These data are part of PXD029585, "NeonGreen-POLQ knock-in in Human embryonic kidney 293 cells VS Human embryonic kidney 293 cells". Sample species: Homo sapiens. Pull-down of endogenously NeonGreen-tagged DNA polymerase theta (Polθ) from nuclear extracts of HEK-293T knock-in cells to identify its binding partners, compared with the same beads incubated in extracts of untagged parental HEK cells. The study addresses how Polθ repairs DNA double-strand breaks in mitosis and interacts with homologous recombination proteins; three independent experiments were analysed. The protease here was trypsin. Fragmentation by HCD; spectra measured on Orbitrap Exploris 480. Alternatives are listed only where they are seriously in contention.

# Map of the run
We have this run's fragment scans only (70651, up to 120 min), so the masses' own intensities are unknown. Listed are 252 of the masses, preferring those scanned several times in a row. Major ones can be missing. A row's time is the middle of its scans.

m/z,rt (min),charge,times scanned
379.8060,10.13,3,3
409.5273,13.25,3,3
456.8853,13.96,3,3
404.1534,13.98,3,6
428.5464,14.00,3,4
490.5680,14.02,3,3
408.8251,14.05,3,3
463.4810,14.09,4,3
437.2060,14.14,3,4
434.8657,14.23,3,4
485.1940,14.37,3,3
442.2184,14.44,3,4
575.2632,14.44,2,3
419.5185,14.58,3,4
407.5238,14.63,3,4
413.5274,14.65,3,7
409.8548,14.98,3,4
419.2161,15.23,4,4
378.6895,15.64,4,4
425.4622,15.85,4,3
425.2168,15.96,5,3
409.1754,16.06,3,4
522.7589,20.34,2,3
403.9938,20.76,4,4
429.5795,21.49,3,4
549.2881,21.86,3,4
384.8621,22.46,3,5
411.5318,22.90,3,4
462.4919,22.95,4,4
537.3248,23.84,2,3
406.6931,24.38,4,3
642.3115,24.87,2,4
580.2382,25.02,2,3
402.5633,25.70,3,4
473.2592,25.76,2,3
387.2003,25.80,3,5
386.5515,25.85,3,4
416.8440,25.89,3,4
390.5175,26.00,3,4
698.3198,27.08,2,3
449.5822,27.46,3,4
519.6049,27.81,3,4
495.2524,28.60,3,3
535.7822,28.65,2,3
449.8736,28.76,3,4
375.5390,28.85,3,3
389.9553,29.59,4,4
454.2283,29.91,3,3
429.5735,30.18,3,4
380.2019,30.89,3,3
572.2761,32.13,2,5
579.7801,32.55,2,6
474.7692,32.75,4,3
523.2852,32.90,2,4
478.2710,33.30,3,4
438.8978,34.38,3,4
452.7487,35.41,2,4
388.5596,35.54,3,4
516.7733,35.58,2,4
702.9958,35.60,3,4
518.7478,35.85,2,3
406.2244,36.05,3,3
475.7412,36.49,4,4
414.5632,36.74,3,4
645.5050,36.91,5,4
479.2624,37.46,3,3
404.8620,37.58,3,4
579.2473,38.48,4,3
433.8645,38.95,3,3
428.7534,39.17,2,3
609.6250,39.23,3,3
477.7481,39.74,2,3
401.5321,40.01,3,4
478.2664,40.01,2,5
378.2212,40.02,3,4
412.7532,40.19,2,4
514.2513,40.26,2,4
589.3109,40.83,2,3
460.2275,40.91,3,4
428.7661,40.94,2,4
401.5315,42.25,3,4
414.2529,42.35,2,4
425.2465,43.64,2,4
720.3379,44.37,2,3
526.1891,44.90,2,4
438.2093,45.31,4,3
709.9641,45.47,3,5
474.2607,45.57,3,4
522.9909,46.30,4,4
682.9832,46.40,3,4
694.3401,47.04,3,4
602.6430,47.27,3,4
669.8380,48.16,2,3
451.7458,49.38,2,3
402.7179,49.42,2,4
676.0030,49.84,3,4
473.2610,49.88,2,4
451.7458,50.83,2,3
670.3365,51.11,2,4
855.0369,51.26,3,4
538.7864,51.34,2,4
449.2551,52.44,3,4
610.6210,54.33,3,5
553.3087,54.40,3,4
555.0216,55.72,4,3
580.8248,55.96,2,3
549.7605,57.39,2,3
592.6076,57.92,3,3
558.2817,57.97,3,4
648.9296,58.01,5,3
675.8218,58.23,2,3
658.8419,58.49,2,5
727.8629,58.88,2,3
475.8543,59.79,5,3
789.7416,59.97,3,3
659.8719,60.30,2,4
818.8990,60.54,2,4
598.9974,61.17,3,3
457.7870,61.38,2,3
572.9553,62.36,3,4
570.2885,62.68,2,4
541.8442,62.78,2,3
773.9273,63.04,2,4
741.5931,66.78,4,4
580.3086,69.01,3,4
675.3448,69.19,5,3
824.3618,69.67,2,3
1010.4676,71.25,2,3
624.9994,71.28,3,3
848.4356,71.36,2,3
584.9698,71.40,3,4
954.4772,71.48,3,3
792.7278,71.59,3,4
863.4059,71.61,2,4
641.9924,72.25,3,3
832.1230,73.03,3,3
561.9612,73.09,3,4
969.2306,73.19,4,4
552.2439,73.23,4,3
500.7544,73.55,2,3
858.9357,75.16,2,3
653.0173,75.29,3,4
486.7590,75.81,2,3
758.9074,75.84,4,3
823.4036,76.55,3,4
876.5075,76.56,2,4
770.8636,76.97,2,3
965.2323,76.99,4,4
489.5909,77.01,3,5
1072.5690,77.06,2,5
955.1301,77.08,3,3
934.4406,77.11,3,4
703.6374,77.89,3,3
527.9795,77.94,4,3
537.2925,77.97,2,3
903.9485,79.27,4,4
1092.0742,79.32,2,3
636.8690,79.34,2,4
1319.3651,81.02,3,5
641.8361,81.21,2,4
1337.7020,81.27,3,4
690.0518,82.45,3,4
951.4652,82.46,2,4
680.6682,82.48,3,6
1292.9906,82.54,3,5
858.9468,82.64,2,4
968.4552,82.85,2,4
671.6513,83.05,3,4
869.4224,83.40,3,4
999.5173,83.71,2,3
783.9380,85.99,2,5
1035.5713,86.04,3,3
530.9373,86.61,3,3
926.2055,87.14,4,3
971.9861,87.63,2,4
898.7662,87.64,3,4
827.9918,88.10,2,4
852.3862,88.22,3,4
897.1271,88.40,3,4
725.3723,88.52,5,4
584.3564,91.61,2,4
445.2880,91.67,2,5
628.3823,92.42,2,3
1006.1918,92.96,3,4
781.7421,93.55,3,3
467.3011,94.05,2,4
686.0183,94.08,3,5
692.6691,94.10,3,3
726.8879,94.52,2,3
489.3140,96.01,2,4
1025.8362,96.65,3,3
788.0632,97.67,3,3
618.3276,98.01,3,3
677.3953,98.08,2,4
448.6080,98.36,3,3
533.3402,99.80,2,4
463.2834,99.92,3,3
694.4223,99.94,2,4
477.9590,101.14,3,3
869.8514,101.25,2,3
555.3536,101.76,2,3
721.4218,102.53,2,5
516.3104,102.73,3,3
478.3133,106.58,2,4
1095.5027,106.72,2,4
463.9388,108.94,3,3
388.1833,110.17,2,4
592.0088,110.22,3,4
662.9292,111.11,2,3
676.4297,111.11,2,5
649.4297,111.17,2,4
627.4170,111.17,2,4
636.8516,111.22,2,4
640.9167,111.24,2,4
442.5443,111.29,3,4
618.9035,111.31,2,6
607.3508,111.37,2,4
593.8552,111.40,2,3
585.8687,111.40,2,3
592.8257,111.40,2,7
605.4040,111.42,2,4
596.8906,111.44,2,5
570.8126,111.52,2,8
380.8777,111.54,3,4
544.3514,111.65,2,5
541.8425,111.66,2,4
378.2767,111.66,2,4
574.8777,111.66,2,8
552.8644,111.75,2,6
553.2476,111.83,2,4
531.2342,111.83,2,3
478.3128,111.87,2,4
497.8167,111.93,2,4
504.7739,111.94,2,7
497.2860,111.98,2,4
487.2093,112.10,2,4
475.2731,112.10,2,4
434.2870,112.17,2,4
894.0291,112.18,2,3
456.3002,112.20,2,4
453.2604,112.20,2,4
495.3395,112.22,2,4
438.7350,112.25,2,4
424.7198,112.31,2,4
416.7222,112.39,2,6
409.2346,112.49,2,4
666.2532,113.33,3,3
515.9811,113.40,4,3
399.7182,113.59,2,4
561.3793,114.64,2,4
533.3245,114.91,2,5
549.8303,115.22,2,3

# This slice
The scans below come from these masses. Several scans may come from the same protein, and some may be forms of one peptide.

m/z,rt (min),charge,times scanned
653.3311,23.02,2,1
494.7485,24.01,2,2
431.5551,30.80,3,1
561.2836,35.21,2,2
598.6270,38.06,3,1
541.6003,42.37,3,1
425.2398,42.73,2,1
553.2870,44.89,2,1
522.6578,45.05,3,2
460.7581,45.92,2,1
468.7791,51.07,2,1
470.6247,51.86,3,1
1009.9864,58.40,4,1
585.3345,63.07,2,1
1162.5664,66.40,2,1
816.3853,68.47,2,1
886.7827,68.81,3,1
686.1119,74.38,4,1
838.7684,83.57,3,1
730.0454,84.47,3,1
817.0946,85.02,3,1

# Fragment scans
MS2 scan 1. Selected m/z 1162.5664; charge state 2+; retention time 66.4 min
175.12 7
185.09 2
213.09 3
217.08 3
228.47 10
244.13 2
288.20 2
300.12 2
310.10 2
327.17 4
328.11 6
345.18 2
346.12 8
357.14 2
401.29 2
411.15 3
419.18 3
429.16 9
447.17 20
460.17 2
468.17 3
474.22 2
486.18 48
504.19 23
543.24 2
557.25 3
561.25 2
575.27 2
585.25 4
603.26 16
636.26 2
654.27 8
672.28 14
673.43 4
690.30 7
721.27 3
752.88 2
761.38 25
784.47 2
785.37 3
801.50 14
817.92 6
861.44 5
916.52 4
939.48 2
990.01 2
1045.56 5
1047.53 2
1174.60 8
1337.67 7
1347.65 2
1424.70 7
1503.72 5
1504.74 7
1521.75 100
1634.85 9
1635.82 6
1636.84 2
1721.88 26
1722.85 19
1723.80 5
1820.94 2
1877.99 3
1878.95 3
Likeliest peptide: [+42.0106]-STDTGVSLPSYEEDQGSKLIR
Confidence in the match: 99%
Peak identities: 1521.75 = y(13) | 486.18 = b(5)-H2O | 1721.88 = y(15) | 761.38 = y(13)(2+) | 504.19 = b(5) | 447.17 = b(4) | 603.26 = b(6) | 672.28 = b(7)-H2O | 801.50 = y(7) | 1634.85 = y(14) | 429.16 = b(4)-H2O | 1174.60 = y(10) | 346.12 = b(3) | 1504.74 = y(13)-NH3 | 1424.70 = y(12) | 690.30 = b(7) | 1337.67 = y(11) | 175.12 = y(1) | 817.92 = y(14)(2+) | 328.11 = b(3)-H2O | 1503.72 = y(13)-H2O | 861.44 = y(15)(2+) | 1045.56 = y(9) | 916.52 = y(8) | 585.25 = b(6)-H2O | 673.43 = y(6) | 217.08 = TD internal | 213.09 = b(2)-H2O | 785.37 = b(8)-H2O | 419.18 = a(4) | 721.27 = PSYEED internal | 401.29 = y(3) | 575.27 = a(6) | 244.13 = GVS internal | 1047.53 = y(19)(2+) | 288.20 = y(2) | 990.01 = y(18)(2+) | 1820.94 = y(16) | 939.48 = y(17)(2+) | 784.47 = y(7)-NH3 | 345.18 = TGVS internal | 185.09 = PS internal

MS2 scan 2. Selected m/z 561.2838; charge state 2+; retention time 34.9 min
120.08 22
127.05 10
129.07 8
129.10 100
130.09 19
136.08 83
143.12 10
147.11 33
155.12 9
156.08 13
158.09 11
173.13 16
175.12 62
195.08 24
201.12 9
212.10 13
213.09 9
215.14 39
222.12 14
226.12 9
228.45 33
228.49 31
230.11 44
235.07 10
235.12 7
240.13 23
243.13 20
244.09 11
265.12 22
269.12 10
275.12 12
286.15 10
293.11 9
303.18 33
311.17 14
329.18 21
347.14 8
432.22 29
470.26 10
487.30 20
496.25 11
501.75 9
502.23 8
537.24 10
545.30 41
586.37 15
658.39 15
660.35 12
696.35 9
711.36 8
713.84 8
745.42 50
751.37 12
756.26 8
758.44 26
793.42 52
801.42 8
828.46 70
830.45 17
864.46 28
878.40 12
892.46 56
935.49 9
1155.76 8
Likeliest peptide: TQM[+15.9949]SILEQR
Confidence in the match: 99%
Peak identities: 828.46 = y(7)-CH4SO | 175.12 = y(1) | 892.46 = y(7) | 745.42 = y(6) | 230.11 = b(2) | 545.30 = y(4) | 303.18 = y(2) | 432.22 = y(3) | 658.39 = y(5) | 212.10 = b(2)-H2O | 158.09 = y(1)-NH3 | 286.15 = y(2)-NH3 | 501.75 = y(8)-H2O(2+) | 213.09 = b(2)-NH3

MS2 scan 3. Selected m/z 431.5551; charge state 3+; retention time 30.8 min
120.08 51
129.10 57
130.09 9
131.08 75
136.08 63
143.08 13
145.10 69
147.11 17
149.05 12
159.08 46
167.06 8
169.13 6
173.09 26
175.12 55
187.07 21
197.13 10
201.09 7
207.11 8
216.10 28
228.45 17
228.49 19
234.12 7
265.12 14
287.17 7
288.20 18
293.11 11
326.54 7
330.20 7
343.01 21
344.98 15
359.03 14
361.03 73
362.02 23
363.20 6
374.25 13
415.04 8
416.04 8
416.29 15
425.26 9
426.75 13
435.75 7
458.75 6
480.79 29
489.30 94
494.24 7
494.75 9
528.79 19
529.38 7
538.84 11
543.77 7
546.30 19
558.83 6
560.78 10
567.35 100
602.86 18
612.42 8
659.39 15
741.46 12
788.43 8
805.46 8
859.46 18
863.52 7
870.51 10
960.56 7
Likeliest peptide: TAGEEEM[+15.9949]IKIR
Confidence in the match: 99%
Peak identities: 145.10 = a(2) | 175.12 = y(1) | 173.09 = b(2) | 528.79 = y(9)-CH4SO(2+) | 288.20 = y(2) | 659.39 = y(5)-NH3 | 416.29 = y(3) | 741.46 = y(6)-CH4SO | 870.51 = y(7)-CH4SO | 560.78 = y(9)(2+) | 612.42 = y(5)-CH4SO | 788.43 = y(6)-NH3 | 805.46 = y(6) | 330.20 = y(5)-NH3(2+) | 529.38 = y(4) | 458.75 = y(7)-H2O(2+)

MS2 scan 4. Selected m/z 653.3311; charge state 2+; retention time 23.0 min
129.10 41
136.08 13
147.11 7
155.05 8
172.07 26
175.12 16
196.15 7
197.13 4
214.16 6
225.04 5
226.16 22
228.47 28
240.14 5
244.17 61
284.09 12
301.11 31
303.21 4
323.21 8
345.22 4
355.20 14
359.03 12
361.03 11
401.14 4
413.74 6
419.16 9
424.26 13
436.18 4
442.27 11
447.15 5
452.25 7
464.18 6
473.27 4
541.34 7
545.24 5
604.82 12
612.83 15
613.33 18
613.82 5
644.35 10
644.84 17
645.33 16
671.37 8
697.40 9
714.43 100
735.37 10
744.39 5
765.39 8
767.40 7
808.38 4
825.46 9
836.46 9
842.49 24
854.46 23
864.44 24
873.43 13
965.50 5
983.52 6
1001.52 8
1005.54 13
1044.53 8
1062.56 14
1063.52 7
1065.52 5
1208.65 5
Likeliest peptide: GNEYQPSNIKR
Confidence in the match: 99%
Peak identities: 714.43 = y(6) | 301.11 = b(3) | 172.07 = b(2) | 842.49 = y(7) | 175.12 = y(1) | 1005.54 = y(8) | 136.08 = imm. Y | 284.09 = b(3)-NH3 | 825.46 = y(7)-NH3 | 697.40 = y(6)-NH3 | 155.05 = b(2)-NH3 | 464.18 = b(4) | 447.15 = b(4)-NH3 | 436.18 = a(4) | 303.21 = y(2)

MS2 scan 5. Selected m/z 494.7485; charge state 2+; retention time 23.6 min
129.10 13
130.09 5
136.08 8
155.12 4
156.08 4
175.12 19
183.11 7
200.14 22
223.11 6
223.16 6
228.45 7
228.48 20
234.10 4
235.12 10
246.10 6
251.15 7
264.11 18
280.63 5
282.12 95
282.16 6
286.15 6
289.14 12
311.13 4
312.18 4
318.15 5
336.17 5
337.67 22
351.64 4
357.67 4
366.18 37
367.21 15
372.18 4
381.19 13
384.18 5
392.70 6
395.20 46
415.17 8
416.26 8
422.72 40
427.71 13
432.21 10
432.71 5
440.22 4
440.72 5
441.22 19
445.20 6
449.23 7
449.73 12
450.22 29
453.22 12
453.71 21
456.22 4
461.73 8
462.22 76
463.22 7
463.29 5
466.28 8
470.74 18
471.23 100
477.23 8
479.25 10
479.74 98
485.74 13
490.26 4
Likeliest peptide: no confident match

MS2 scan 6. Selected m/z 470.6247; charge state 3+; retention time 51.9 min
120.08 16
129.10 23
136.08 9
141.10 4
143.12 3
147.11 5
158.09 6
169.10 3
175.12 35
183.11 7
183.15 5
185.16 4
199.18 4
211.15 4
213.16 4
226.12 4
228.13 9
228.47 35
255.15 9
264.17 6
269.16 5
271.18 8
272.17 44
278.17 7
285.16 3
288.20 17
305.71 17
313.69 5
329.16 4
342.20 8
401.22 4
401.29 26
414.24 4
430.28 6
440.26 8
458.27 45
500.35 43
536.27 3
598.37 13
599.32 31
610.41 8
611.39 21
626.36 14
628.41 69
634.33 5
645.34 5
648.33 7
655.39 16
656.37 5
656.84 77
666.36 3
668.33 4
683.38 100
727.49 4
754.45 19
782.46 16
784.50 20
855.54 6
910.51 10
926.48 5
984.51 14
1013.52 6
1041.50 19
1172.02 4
Likeliest peptide: RLSTPAGVQVILR
Confidence in the match: 99%
Peak identities: 683.38 = b(7) | 628.41 = y(5) | 458.27 = b(4) | 500.35 = y(4) | 175.12 = y(1) | 401.29 = y(3) | 611.39 = y(5)-NH3 | 784.50 = y(7) | 754.45 = a(8) | 288.20 = y(2) | 782.46 = b(8) | 655.39 = a(7) | 626.36 = b(6) | 598.37 = a(6) | 910.51 = b(9) | 228.13 = VQ internal | 271.18 = y(2)-NH3 | 440.26 = b(4)-H2O | 342.20 = b(7)(2+) | 278.17 = b(5)(2+) | 430.28 = a(4) | 855.54 = y(8) | 158.09 = y(1)-NH3 | 313.69 = b(6)(2+) | 269.16 = b(5)-H2O(2+) | 727.49 = y(6) | 213.16 = VI internal | 185.16 = VI-CO internal | 141.10 = PA-CO internal | 226.12 = PAG internal | 285.16 = GVQ internal | 169.10 = PA internal | 666.36 = b(7)-NH3

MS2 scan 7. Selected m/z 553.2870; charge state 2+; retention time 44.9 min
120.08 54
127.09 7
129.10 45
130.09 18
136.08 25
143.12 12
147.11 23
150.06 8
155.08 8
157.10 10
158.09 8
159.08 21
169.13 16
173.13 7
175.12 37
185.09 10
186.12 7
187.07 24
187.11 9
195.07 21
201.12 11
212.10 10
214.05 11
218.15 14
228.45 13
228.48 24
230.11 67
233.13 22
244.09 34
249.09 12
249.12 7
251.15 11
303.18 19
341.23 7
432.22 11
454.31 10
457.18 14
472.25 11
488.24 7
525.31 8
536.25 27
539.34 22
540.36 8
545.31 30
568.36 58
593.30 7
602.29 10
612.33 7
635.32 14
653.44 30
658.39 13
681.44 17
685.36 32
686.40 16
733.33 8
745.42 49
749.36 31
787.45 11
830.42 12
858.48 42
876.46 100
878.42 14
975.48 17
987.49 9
Against scan 2, the neutral mass is about 15.99 Da lighter. The peaks in common include scan 2's b(2), y(1), y(2), y(3), y(4), y(5) and y(6). Moved by the same mass: that scan's y(7) to 876.46.
Likeliest peptide: TQMSILEQR
Confidence in the match: 99%
Peak identities: 876.46 = y(7) | 230.11 = b(2) | 745.42 = y(6) | 175.12 = y(1) | 545.31 = y(4) | 303.18 = y(2) | 658.39 = y(5) | 432.22 = y(3) | 212.10 = b(2)-H2O | 987.49 = y(8)-NH3 | 158.09 = y(1)-NH3

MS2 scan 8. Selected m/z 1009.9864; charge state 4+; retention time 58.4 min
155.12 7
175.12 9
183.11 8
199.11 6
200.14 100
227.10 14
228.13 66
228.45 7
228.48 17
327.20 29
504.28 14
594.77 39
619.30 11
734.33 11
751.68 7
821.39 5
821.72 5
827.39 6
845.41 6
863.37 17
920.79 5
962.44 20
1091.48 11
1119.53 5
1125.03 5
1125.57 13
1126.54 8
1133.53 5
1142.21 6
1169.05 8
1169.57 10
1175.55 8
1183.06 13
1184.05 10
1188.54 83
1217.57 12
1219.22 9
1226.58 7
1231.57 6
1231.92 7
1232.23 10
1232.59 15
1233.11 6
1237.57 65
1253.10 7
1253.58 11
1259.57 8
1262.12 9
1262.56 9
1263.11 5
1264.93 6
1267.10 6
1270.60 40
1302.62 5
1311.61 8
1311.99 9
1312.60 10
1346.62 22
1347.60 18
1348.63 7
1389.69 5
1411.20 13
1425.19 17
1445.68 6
Likeliest peptide: NLVGETNEETSMRNPDRPTHLSLVSAPEVEDDSLER
Confidence in the match: 90%
Peak identities: 200.14 = a(2) | 1188.54 = y(10) | 228.13 = b(2) | 1237.57 = y(33)(3+) | 1270.60 = y(34)(3+) | 594.77 = y(10)(2+) | 327.20 = b(3) | 1346.62 = y(12) | 962.44 = y(8) | 863.37 = y(7) | 1425.19 = b(26)(2+) | 504.28 = y(4) | 227.10 = PE internal | 1183.06 = y(21)(2+) | 1125.57 = y(20)(2+) | 734.33 = y(6) | 619.30 = y(5) | 1091.48 = y(9) | 175.12 = y(1) | 1259.57 = y(11) | 1175.55 = y(31)(3+) | 1231.57 = b(22)-NH3(2+) | 199.11 = PT internal | 1445.68 = y(13) | 1389.69 = b(25)(2+)

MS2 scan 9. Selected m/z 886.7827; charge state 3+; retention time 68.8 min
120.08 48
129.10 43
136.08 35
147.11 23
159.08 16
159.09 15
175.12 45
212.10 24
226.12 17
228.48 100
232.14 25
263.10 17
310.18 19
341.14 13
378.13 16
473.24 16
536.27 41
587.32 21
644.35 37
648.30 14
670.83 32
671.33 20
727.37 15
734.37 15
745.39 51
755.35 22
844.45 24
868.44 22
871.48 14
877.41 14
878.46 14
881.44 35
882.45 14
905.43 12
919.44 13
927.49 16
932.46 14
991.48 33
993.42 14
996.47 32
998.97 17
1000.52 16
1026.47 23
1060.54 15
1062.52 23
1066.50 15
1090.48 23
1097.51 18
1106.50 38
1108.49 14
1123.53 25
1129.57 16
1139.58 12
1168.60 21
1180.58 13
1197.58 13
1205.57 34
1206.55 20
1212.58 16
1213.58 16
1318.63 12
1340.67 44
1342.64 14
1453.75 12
Likeliest peptide: NSEEQYNKIVIPNEESVVIYYK
Confidence in the match: 90%
Peak identities: 1340.67 = y(11) | 129.10 = y(1)-H2O | 1106.50 = b(9) | 136.08 = imm. Y | 1205.57 = b(10) | 670.83 = y(11)(2+) | 147.11 = y(1) | 310.18 = y(2) | 1129.57 = y(9) | 473.24 = y(3) | 993.42 = b(8) | 871.48 = y(7) | 1453.75 = y(12)

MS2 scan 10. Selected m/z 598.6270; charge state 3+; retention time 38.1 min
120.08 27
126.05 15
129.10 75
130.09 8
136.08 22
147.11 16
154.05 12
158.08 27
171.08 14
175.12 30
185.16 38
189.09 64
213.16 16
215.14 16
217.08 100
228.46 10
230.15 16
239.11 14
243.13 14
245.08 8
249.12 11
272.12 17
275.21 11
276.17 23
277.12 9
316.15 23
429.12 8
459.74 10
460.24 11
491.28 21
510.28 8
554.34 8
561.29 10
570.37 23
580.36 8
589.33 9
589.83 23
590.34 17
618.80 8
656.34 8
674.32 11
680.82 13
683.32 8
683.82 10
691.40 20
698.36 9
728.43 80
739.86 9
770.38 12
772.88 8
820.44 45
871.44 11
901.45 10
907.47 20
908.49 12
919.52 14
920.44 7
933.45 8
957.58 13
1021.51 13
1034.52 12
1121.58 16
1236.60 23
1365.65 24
Likeliest peptide: SEVIEDSDVETVSEKK
Confidence in the match: 99%
Peak identities: 217.08 = b(2) | 129.10 = y(1)-H2O | 189.09 = a(2) | 820.44 = y(7) | 1365.65 = y(12) | 316.15 = b(3) | 1236.60 = y(11) | 491.28 = y(4) | 691.40 = y(6) | 590.34 = y(5) | 147.11 = y(1) | 1121.58 = y(10) | 919.52 = y(8) | 674.32 = y(12)-H2O(2+) | 275.21 = y(2) | 683.82 = y(12)(2+) isotope | 561.29 = y(10)(2+) | 739.86 = y(13)(2+) | 130.09 = y(1)-NH3 | 683.32 = y(12)(2+) | 618.80 = y(11)(2+)

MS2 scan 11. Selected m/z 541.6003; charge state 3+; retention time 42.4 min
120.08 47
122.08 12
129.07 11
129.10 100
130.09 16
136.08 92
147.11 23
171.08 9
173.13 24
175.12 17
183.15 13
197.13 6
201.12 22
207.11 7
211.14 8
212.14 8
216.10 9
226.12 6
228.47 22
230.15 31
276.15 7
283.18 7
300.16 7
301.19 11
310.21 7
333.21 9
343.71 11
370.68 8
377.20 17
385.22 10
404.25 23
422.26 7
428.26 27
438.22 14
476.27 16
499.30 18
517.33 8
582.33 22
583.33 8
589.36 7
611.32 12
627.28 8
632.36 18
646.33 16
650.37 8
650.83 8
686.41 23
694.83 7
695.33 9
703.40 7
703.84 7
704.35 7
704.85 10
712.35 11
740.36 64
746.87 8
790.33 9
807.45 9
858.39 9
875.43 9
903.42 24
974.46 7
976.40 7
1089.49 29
Likeliest peptide: TNDEDKSFPIVTEK
Confidence in the match: 99%
Peak identities: 129.10 = y(1)-H2O | 120.08 = imm. F | 686.41 = y(6) | 147.11 = y(1) | 377.20 = y(3) | 476.27 = y(4) | 130.09 = y(1)-NH3 | 343.71 = y(6)(2+) | 704.85 = y(12)(2+) isotope | 216.10 = b(2) | 790.33 = b(7) | 589.36 = y(5) | 704.35 = y(12)(2+) | 276.15 = y(2)

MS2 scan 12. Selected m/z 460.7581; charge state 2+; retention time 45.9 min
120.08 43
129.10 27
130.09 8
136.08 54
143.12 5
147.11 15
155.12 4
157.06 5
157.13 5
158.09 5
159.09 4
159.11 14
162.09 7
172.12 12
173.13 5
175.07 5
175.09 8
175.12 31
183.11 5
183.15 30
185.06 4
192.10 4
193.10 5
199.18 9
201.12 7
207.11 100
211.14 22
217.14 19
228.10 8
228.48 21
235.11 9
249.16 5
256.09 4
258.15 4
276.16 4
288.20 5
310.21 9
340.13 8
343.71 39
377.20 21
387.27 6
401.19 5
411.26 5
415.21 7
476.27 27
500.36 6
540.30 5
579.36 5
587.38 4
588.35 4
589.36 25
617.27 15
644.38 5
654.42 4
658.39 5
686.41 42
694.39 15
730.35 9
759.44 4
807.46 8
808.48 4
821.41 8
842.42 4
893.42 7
Relative to scan 11, the neutral mass is about 702.28 Da lighter. The peaks in common include that scan's y(1), y(2), y(3), y(4), y(5), y(6) and y(6)(2+).
Likeliest peptide: SFPIVTEK
Confidence in the match: 99%
Peak identities: 207.11 = a(2) | 120.08 = imm. F | 686.41 = y(6) | 343.71 = y(6)(2+) | 183.15 = PI-CO internal | 129.10 = y(1)-H2O | 476.27 = y(4) | 589.36 = y(5) | 211.14 = PI internal | 377.20 = y(3) | 147.11 = y(1) | 235.11 = b(2) | 310.21 = PIV internal | 130.09 = y(1)-NH3 | 201.12 = VT internal | 411.26 = PIVT internal | 183.11 = VT-H2O internal | 540.30 = PIVTE internal | 173.13 = VT-CO internal | 276.16 = y(2) | 258.15 = y(2)-H2O

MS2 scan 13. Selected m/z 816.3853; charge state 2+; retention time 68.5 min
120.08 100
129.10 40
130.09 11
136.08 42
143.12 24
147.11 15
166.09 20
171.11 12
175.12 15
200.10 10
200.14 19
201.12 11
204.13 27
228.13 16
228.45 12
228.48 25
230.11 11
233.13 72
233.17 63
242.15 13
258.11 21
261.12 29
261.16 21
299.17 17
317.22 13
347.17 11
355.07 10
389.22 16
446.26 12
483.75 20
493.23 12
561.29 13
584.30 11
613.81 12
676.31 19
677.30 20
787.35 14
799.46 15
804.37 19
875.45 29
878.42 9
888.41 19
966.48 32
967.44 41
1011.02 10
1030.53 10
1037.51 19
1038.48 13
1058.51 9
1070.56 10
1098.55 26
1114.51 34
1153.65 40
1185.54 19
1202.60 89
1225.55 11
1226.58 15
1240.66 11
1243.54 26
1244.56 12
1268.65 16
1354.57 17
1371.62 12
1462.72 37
Likeliest peptide: FLQEFYQDDELGK
Confidence in the match: 99%
Peak identities: 120.08 = imm. F | 233.17 = a(2) | 136.08 = imm. Y | 967.44 = y(8) | 129.10 = y(1)-H2O | 1114.51 = y(9) | 204.13 = y(2) | 1243.54 = y(10) | 261.16 = b(2) | 677.30 = y(11)-H2O(2+) | 804.37 = y(7) | 676.31 = y(6) | 1354.57 = y(11)-NH3 | 389.22 = b(3) | 147.11 = y(1) | 787.35 = y(7)-NH3 | 561.29 = y(5) | 317.22 = y(3) | 446.26 = y(4) | 1371.62 = y(11) | 1225.55 = y(10)-H2O | 130.09 = y(1)-NH3

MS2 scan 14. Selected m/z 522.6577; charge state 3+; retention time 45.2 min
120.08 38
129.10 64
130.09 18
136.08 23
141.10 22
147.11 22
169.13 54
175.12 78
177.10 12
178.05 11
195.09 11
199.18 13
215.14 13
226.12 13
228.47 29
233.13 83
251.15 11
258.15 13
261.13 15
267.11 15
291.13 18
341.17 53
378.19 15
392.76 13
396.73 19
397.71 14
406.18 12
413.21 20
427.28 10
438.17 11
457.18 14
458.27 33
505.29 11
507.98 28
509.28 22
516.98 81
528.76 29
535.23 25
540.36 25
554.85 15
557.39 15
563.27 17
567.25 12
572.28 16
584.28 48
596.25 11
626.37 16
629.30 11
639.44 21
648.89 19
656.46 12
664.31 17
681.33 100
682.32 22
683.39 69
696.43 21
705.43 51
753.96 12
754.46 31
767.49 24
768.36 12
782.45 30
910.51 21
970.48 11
Compared with scan 6, the neutral mass is about 156.10 Da heavier. Shared peaks include scan 6's b(4), b(6), b(7), b(8), b(9) and y(1). Shifted by that mass: scan 6's y(3) to 557.39 (y(4) here), y(4) to 656.46 (y(5) here).
Likeliest peptide: RLSTPAGVQVILRR
Confidence in the match: 99%
Peak identities: 516.98 = prec-NH3(3+) | 175.12 = y(1) | 683.39 = b(7) | 705.43 = y(13)(2+) | 458.27 = b(4) | 754.46 = a(8) | 782.45 = b(8) | 540.36 = y(4)-NH3 | 767.49 = y(6)-NH3 | 696.43 = b(13)(2+) | 910.51 = b(9) | 648.89 = y(12)(2+) | 626.37 = b(6) | 554.85 = y(10)(2+) | 557.39 = y(4) | 392.76 = y(6)(2+) | 226.12 = PAG internal | 656.46 = y(5) | 505.29 = b(10)(2+) | 427.28 = y(3)-NH3

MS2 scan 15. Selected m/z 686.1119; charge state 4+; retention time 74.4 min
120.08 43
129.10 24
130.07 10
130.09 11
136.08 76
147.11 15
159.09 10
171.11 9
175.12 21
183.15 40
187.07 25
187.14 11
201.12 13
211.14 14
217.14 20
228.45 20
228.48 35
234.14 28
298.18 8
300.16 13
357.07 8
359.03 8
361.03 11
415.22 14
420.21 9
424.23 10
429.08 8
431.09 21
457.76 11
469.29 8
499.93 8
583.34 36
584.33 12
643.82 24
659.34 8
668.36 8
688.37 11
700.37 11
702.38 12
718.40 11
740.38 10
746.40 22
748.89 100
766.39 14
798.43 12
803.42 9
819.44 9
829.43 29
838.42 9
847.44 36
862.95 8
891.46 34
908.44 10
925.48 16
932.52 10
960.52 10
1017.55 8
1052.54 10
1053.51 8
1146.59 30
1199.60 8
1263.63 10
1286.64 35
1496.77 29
Likeliest peptide: ARQLNYTIGEVPISFVDRVYGESK
Confidence in the match: 99%
Peak identities: 748.89 = y(13)(2+) | 136.08 = imm. Y | 120.08 = imm. F | 183.15 = PI-CO internal | 583.34 = b(5) | 847.44 = b(7) | 1286.64 = y(11) | 891.46 = y(16)(2+) | 1146.59 = b(10) | 829.43 = b(7)-H2O | 1496.77 = y(13) | 234.14 = y(2) | 187.07 = GE internal | 129.10 = y(1)-H2O | 643.82 = y(11)(2+) | 746.40 = b(6) | 147.11 = y(1) | 211.14 = PI internal | 415.22 = b(7)-H2O(2+) | 300.16 = IGE internal | 201.12 = IS internal | 798.43 = y(14)(2+) | 700.37 = y(12)(2+) | 130.09 = y(1)-NH3 | 718.40 = a(6) | 424.23 = b(7)(2+) | 1052.54 = y(9) | 960.52 = b(8) | 740.38 = y(13)-NH3(2+) | 420.21 = y(4) | 171.11 = IG internal | 1017.55 = b(9) | 1199.60 = y(10) | 469.29 = b(4) | 862.95 = y(15)(2+) | 659.34 = PISFVD internal | 298.18 = PIS internal

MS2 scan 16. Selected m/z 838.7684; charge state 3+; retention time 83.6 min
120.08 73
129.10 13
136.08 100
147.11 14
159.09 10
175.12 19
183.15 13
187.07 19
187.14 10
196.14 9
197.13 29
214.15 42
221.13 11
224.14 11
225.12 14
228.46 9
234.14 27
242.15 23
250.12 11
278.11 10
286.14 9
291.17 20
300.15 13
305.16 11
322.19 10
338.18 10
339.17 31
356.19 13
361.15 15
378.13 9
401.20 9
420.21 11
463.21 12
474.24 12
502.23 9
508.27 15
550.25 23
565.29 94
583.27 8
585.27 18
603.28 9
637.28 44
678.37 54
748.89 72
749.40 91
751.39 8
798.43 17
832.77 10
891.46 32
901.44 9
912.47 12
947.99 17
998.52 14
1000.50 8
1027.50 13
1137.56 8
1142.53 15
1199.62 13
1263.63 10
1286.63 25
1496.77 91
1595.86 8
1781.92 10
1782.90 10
Relative to scan 15, this peptide measures about 227.14 Da lighter. Shared peaks include that scan's y(2), y(4), y(10), y(11), y(13), y(13)(2+), y(14)(2+) and y(16)(2+). Moved by the same mass: scan 15's b(4) to 242.15 (b(2) here), b(5) to 356.19 (b(3) here).
Likeliest peptide: QLNYTIGEVPISFVDRVYGESK
Confidence in the match: 99%
Peak identities: 136.08 = imm. Y | 1496.77 = y(13) | 120.08 = imm. F | 748.89 = y(13)(2+) | 214.15 = a(2) | 891.46 = y(16)(2+) | 339.17 = b(3)-NH3 | 197.13 = VP internal | 234.14 = y(2) | 1286.63 = y(11) | 242.15 = b(2) | 187.07 = GE internal | 947.99 = y(17)(2+) | 798.43 = y(14)(2+) | 998.52 = y(18)(2+) | 225.12 = b(2)-NH3 | 147.11 = y(1) | 129.10 = y(1)-H2O | 356.19 = b(3) | 300.15 = IGE internal | 1199.62 = y(10) | 224.14 = b(2)-H2O | 250.12 = NY-CO internal | 420.21 = y(4) | 278.11 = NY internal | 832.77 = prec-H2O(3+) | 1781.92 = y(16) | 338.18 = b(3)-H2O | 401.20 = TIGE internal | 901.44 = b(8)-H2O | 286.14 = GEV internal | 603.28 = b(5)-NH3 | 502.23 = b(4)-NH3 | 1595.86 = y(14) | 1000.50 = b(9)-H2O | 583.27 = y(5)

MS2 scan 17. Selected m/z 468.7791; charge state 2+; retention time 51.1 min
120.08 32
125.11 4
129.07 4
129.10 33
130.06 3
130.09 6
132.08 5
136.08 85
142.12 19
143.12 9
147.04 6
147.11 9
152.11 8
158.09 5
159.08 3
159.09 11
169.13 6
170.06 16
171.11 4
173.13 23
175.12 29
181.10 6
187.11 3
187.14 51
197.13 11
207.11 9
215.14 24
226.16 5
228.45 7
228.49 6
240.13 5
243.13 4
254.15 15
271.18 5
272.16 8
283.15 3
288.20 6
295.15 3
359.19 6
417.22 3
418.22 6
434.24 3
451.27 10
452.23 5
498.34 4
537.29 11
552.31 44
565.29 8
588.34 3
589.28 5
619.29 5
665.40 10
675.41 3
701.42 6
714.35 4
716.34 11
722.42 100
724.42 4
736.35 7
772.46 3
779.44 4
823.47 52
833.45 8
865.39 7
Likeliest peptide: LTGITYLR
Confidence in the match: 99%
Peak identities: 722.42 = y(6) | 136.08 = imm. Y | 823.47 = y(7) | 187.14 = a(2) | 552.31 = y(4) | 175.12 = y(1) | 215.14 = b(2) | 254.15 = b(3)-H2O | 197.13 = b(2)-H2O | 665.40 = y(5) | 451.27 = y(3) | 143.12 = GI-CO internal | 272.16 = b(3) | 288.20 = y(2) | 271.18 = y(2)-NH3 | 158.09 = y(1)-NH3 | 171.11 = GI internal | 434.24 = y(3)-NH3 | 159.08 = TG internal
Further peaks fit a co-eluting peptide: YQTLELEKEFHYNR, charge 4, m/z 468.23; its peaks: 452.23 = y(3) | 589.28 = y(4) | 736.35 = y(5) | 865.39 = y(6)

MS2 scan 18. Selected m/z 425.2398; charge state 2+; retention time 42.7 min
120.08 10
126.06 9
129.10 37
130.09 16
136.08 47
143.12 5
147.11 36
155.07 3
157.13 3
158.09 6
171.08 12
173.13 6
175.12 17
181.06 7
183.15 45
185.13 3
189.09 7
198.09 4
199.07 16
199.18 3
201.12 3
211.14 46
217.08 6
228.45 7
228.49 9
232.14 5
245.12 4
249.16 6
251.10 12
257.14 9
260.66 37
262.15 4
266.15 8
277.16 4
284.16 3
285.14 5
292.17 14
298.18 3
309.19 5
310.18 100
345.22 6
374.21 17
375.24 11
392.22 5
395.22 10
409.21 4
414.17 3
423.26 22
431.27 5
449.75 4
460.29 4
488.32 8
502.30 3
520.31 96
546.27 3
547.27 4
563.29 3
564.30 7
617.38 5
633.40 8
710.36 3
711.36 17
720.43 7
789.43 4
Likeliest peptide: ESLPIYK
Confidence in the match: 99%
Peak identities: 310.18 = y(2) | 520.31 = y(4) | 136.08 = imm. Y | 211.14 = LP internal | 183.15 = LP-CO internal | 260.66 = y(4)(2+) | 129.10 = y(1)-H2O | 147.11 = y(1) | 423.26 = y(3) | 374.21 = PIY internal | 130.09 = y(1)-NH3 | 199.07 = b(2)-H2O | 292.17 = y(2)-H2O | 633.40 = y(5) | 189.09 = a(2) | 720.43 = y(6) | 173.13 = SL-CO internal | 217.08 = b(2) | 409.21 = b(4)-H2O | 201.12 = SL internal | 502.30 = y(4)-H2O | 298.18 = SLP internal

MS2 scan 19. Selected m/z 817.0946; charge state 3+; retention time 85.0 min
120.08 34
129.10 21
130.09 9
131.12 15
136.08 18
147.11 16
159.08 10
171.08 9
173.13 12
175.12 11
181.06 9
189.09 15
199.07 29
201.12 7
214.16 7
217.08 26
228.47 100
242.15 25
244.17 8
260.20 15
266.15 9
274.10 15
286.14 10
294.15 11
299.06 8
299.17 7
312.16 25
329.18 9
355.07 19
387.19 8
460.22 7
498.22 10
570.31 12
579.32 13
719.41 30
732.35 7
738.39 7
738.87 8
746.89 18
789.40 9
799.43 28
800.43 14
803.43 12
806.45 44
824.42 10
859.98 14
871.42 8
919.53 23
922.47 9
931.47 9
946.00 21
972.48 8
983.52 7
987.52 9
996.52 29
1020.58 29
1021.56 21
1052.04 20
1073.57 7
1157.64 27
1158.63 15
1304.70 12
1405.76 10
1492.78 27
Likeliest peptide: ESLQTGDLLSTFHTISPSFQLK
Confidence in the match: 99%
Peak identities: 806.45 = y(7) | 120.08 = imm. F | 719.41 = y(6) | 199.07 = b(2)-H2O | 1020.58 = y(9) | 996.52 = y(18)(2+) | 1492.78 = y(13) | 1157.64 = y(10) | 217.08 = b(2) | 312.16 = b(3)-H2O | 242.15 = LQ internal | 919.53 = y(8) | 129.10 = y(1)-H2O | 946.00 = y(17)(2+) | 1052.04 = y(19)-NH3(2+) | 746.89 = y(13)(2+) | 147.11 = y(1) | 274.10 = TGD internal | 260.20 = y(2) | 189.09 = a(2) | 859.98 = y(15)(2+) | 579.32 = y(10)(2+) | 803.43 = y(14)(2+) | 1304.70 = y(11) | 570.31 = y(10)-H2O(2+) | 173.13 = SL-CO internal | 1405.76 = y(12) | 159.08 = TG internal | 286.14 = GDL internal | 130.09 = y(1)-NH3 | 789.40 = y(7)-NH3 | 987.52 = y(18)-H2O(2+) | 329.18 = SLQ internal | 387.19 = TGDL internal | 460.22 = PSFQ internal | 201.12 = SL internal | 738.39 = y(13)-NH3(2+) | 214.16 = LQ-CO internal

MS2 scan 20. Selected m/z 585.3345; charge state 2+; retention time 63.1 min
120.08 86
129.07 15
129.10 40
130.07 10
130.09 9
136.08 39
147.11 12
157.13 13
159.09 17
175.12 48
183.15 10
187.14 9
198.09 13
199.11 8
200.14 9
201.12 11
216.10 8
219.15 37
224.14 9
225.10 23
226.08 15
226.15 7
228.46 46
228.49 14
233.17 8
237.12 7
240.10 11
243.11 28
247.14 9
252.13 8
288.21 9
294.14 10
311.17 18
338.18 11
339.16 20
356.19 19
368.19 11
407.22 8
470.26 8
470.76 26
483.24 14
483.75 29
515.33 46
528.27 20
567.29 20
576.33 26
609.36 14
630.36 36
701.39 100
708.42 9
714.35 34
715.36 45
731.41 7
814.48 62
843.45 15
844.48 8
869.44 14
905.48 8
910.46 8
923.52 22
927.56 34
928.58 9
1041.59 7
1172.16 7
Likeliest peptide: QNLLADIQVR
Confidence in the match: 99%
Peak identities: 701.39 = y(6) | 814.48 = y(7) | 175.12 = y(1) | 515.33 = y(4) | 630.36 = y(5) | 927.56 = y(8) | 243.11 = b(2) | 576.33 = prec-H2O(2+) | 225.10 = b(2)-H2O | 339.16 = b(3)-NH3 | 356.19 = b(3) | 226.08 = b(2)-NH3 | 338.18 = b(3)-H2O | 1041.59 = y(9)

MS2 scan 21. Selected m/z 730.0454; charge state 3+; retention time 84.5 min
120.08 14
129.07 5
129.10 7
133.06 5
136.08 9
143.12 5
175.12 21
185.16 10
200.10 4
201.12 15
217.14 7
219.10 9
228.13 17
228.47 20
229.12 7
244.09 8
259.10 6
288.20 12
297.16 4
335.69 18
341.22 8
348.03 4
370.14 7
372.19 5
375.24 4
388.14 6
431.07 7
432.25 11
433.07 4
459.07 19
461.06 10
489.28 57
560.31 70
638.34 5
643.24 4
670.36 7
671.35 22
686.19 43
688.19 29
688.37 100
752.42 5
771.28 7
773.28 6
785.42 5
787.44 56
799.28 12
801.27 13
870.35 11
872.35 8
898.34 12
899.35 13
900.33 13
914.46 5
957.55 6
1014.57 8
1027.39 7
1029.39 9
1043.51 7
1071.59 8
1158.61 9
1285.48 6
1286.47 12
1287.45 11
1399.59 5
Likeliest peptide: unidentified

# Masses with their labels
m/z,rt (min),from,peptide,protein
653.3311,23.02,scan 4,GNEYQPSNIKR,MRPL34
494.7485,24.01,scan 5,unassigned,-
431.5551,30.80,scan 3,TAGEEEM[+15.9949]IKIR,FRG1
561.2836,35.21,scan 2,TQM[+15.9949]SILEQR,DHX8
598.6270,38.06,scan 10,SEVIEDSDVETVSEKK,ESCO2
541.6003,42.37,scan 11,TNDEDKSFPIVTEK,ESCO2
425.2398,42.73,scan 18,ESLPIYK,DHX8
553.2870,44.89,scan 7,TQMSILEQR,DHX8
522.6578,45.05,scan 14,RLSTPAGVQVILRR,MRPL34
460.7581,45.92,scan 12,SFPIVTEK,ESCO2
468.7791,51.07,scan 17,LTGITYLR,PEX10
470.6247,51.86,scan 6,RLSTPAGVQVILR,MRPL34
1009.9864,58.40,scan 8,NLVGETNEETSMRNPDRPTHLSLVSAPEVEDDSLER,DHX8
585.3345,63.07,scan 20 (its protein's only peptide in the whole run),QNLLADIQVR,EME1 (rests on one peptide)
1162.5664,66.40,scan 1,[+42.0106]-STDTGVSLPSYEEDQGSKLIR,HIGD1A
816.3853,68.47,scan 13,FLQEFYQDDELGK,MCM7
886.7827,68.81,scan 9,NSEEQYNKIVIPNEESVVIYYK,MTREX
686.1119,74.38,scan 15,ARQLNYTIGEVPISFVDRVYGESK,DPM1
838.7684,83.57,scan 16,QLNYTIGEVPISFVDRVYGESK,DPM1
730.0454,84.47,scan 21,unassigned,-
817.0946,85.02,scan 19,ESLQTGDLLSTFHTISPSFQLK,PLAGL1

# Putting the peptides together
- Scans 2, 7, 8 and 18: 3 peptides of ATP-dependent RNA helicase DHX8 (DHX8, Q14562). These scans cover residues 353-388 and 554-569 of its 1220 residues.
- Scans 4, 6 and 14: 3 peptides of Large ribosomal subunit protein bL34m (MRPL34, Q9BQ48). These scans cover residues 50-60 and 69-82 of its 92 residues.
- Scans 10, 11 and 12: 3 peptides of N-acetyltransferase ESCO2 (ESCO2, Q56NI9). These scans cover residues 112-125 and 238-253 of its 601 residues.
- Scans 15 and 16: 2 peptides of Dolichol-phosphate mannosyltransferase subunit 1 (DPM1, O60762). These scans cover residues 217-240 of its 260 residues.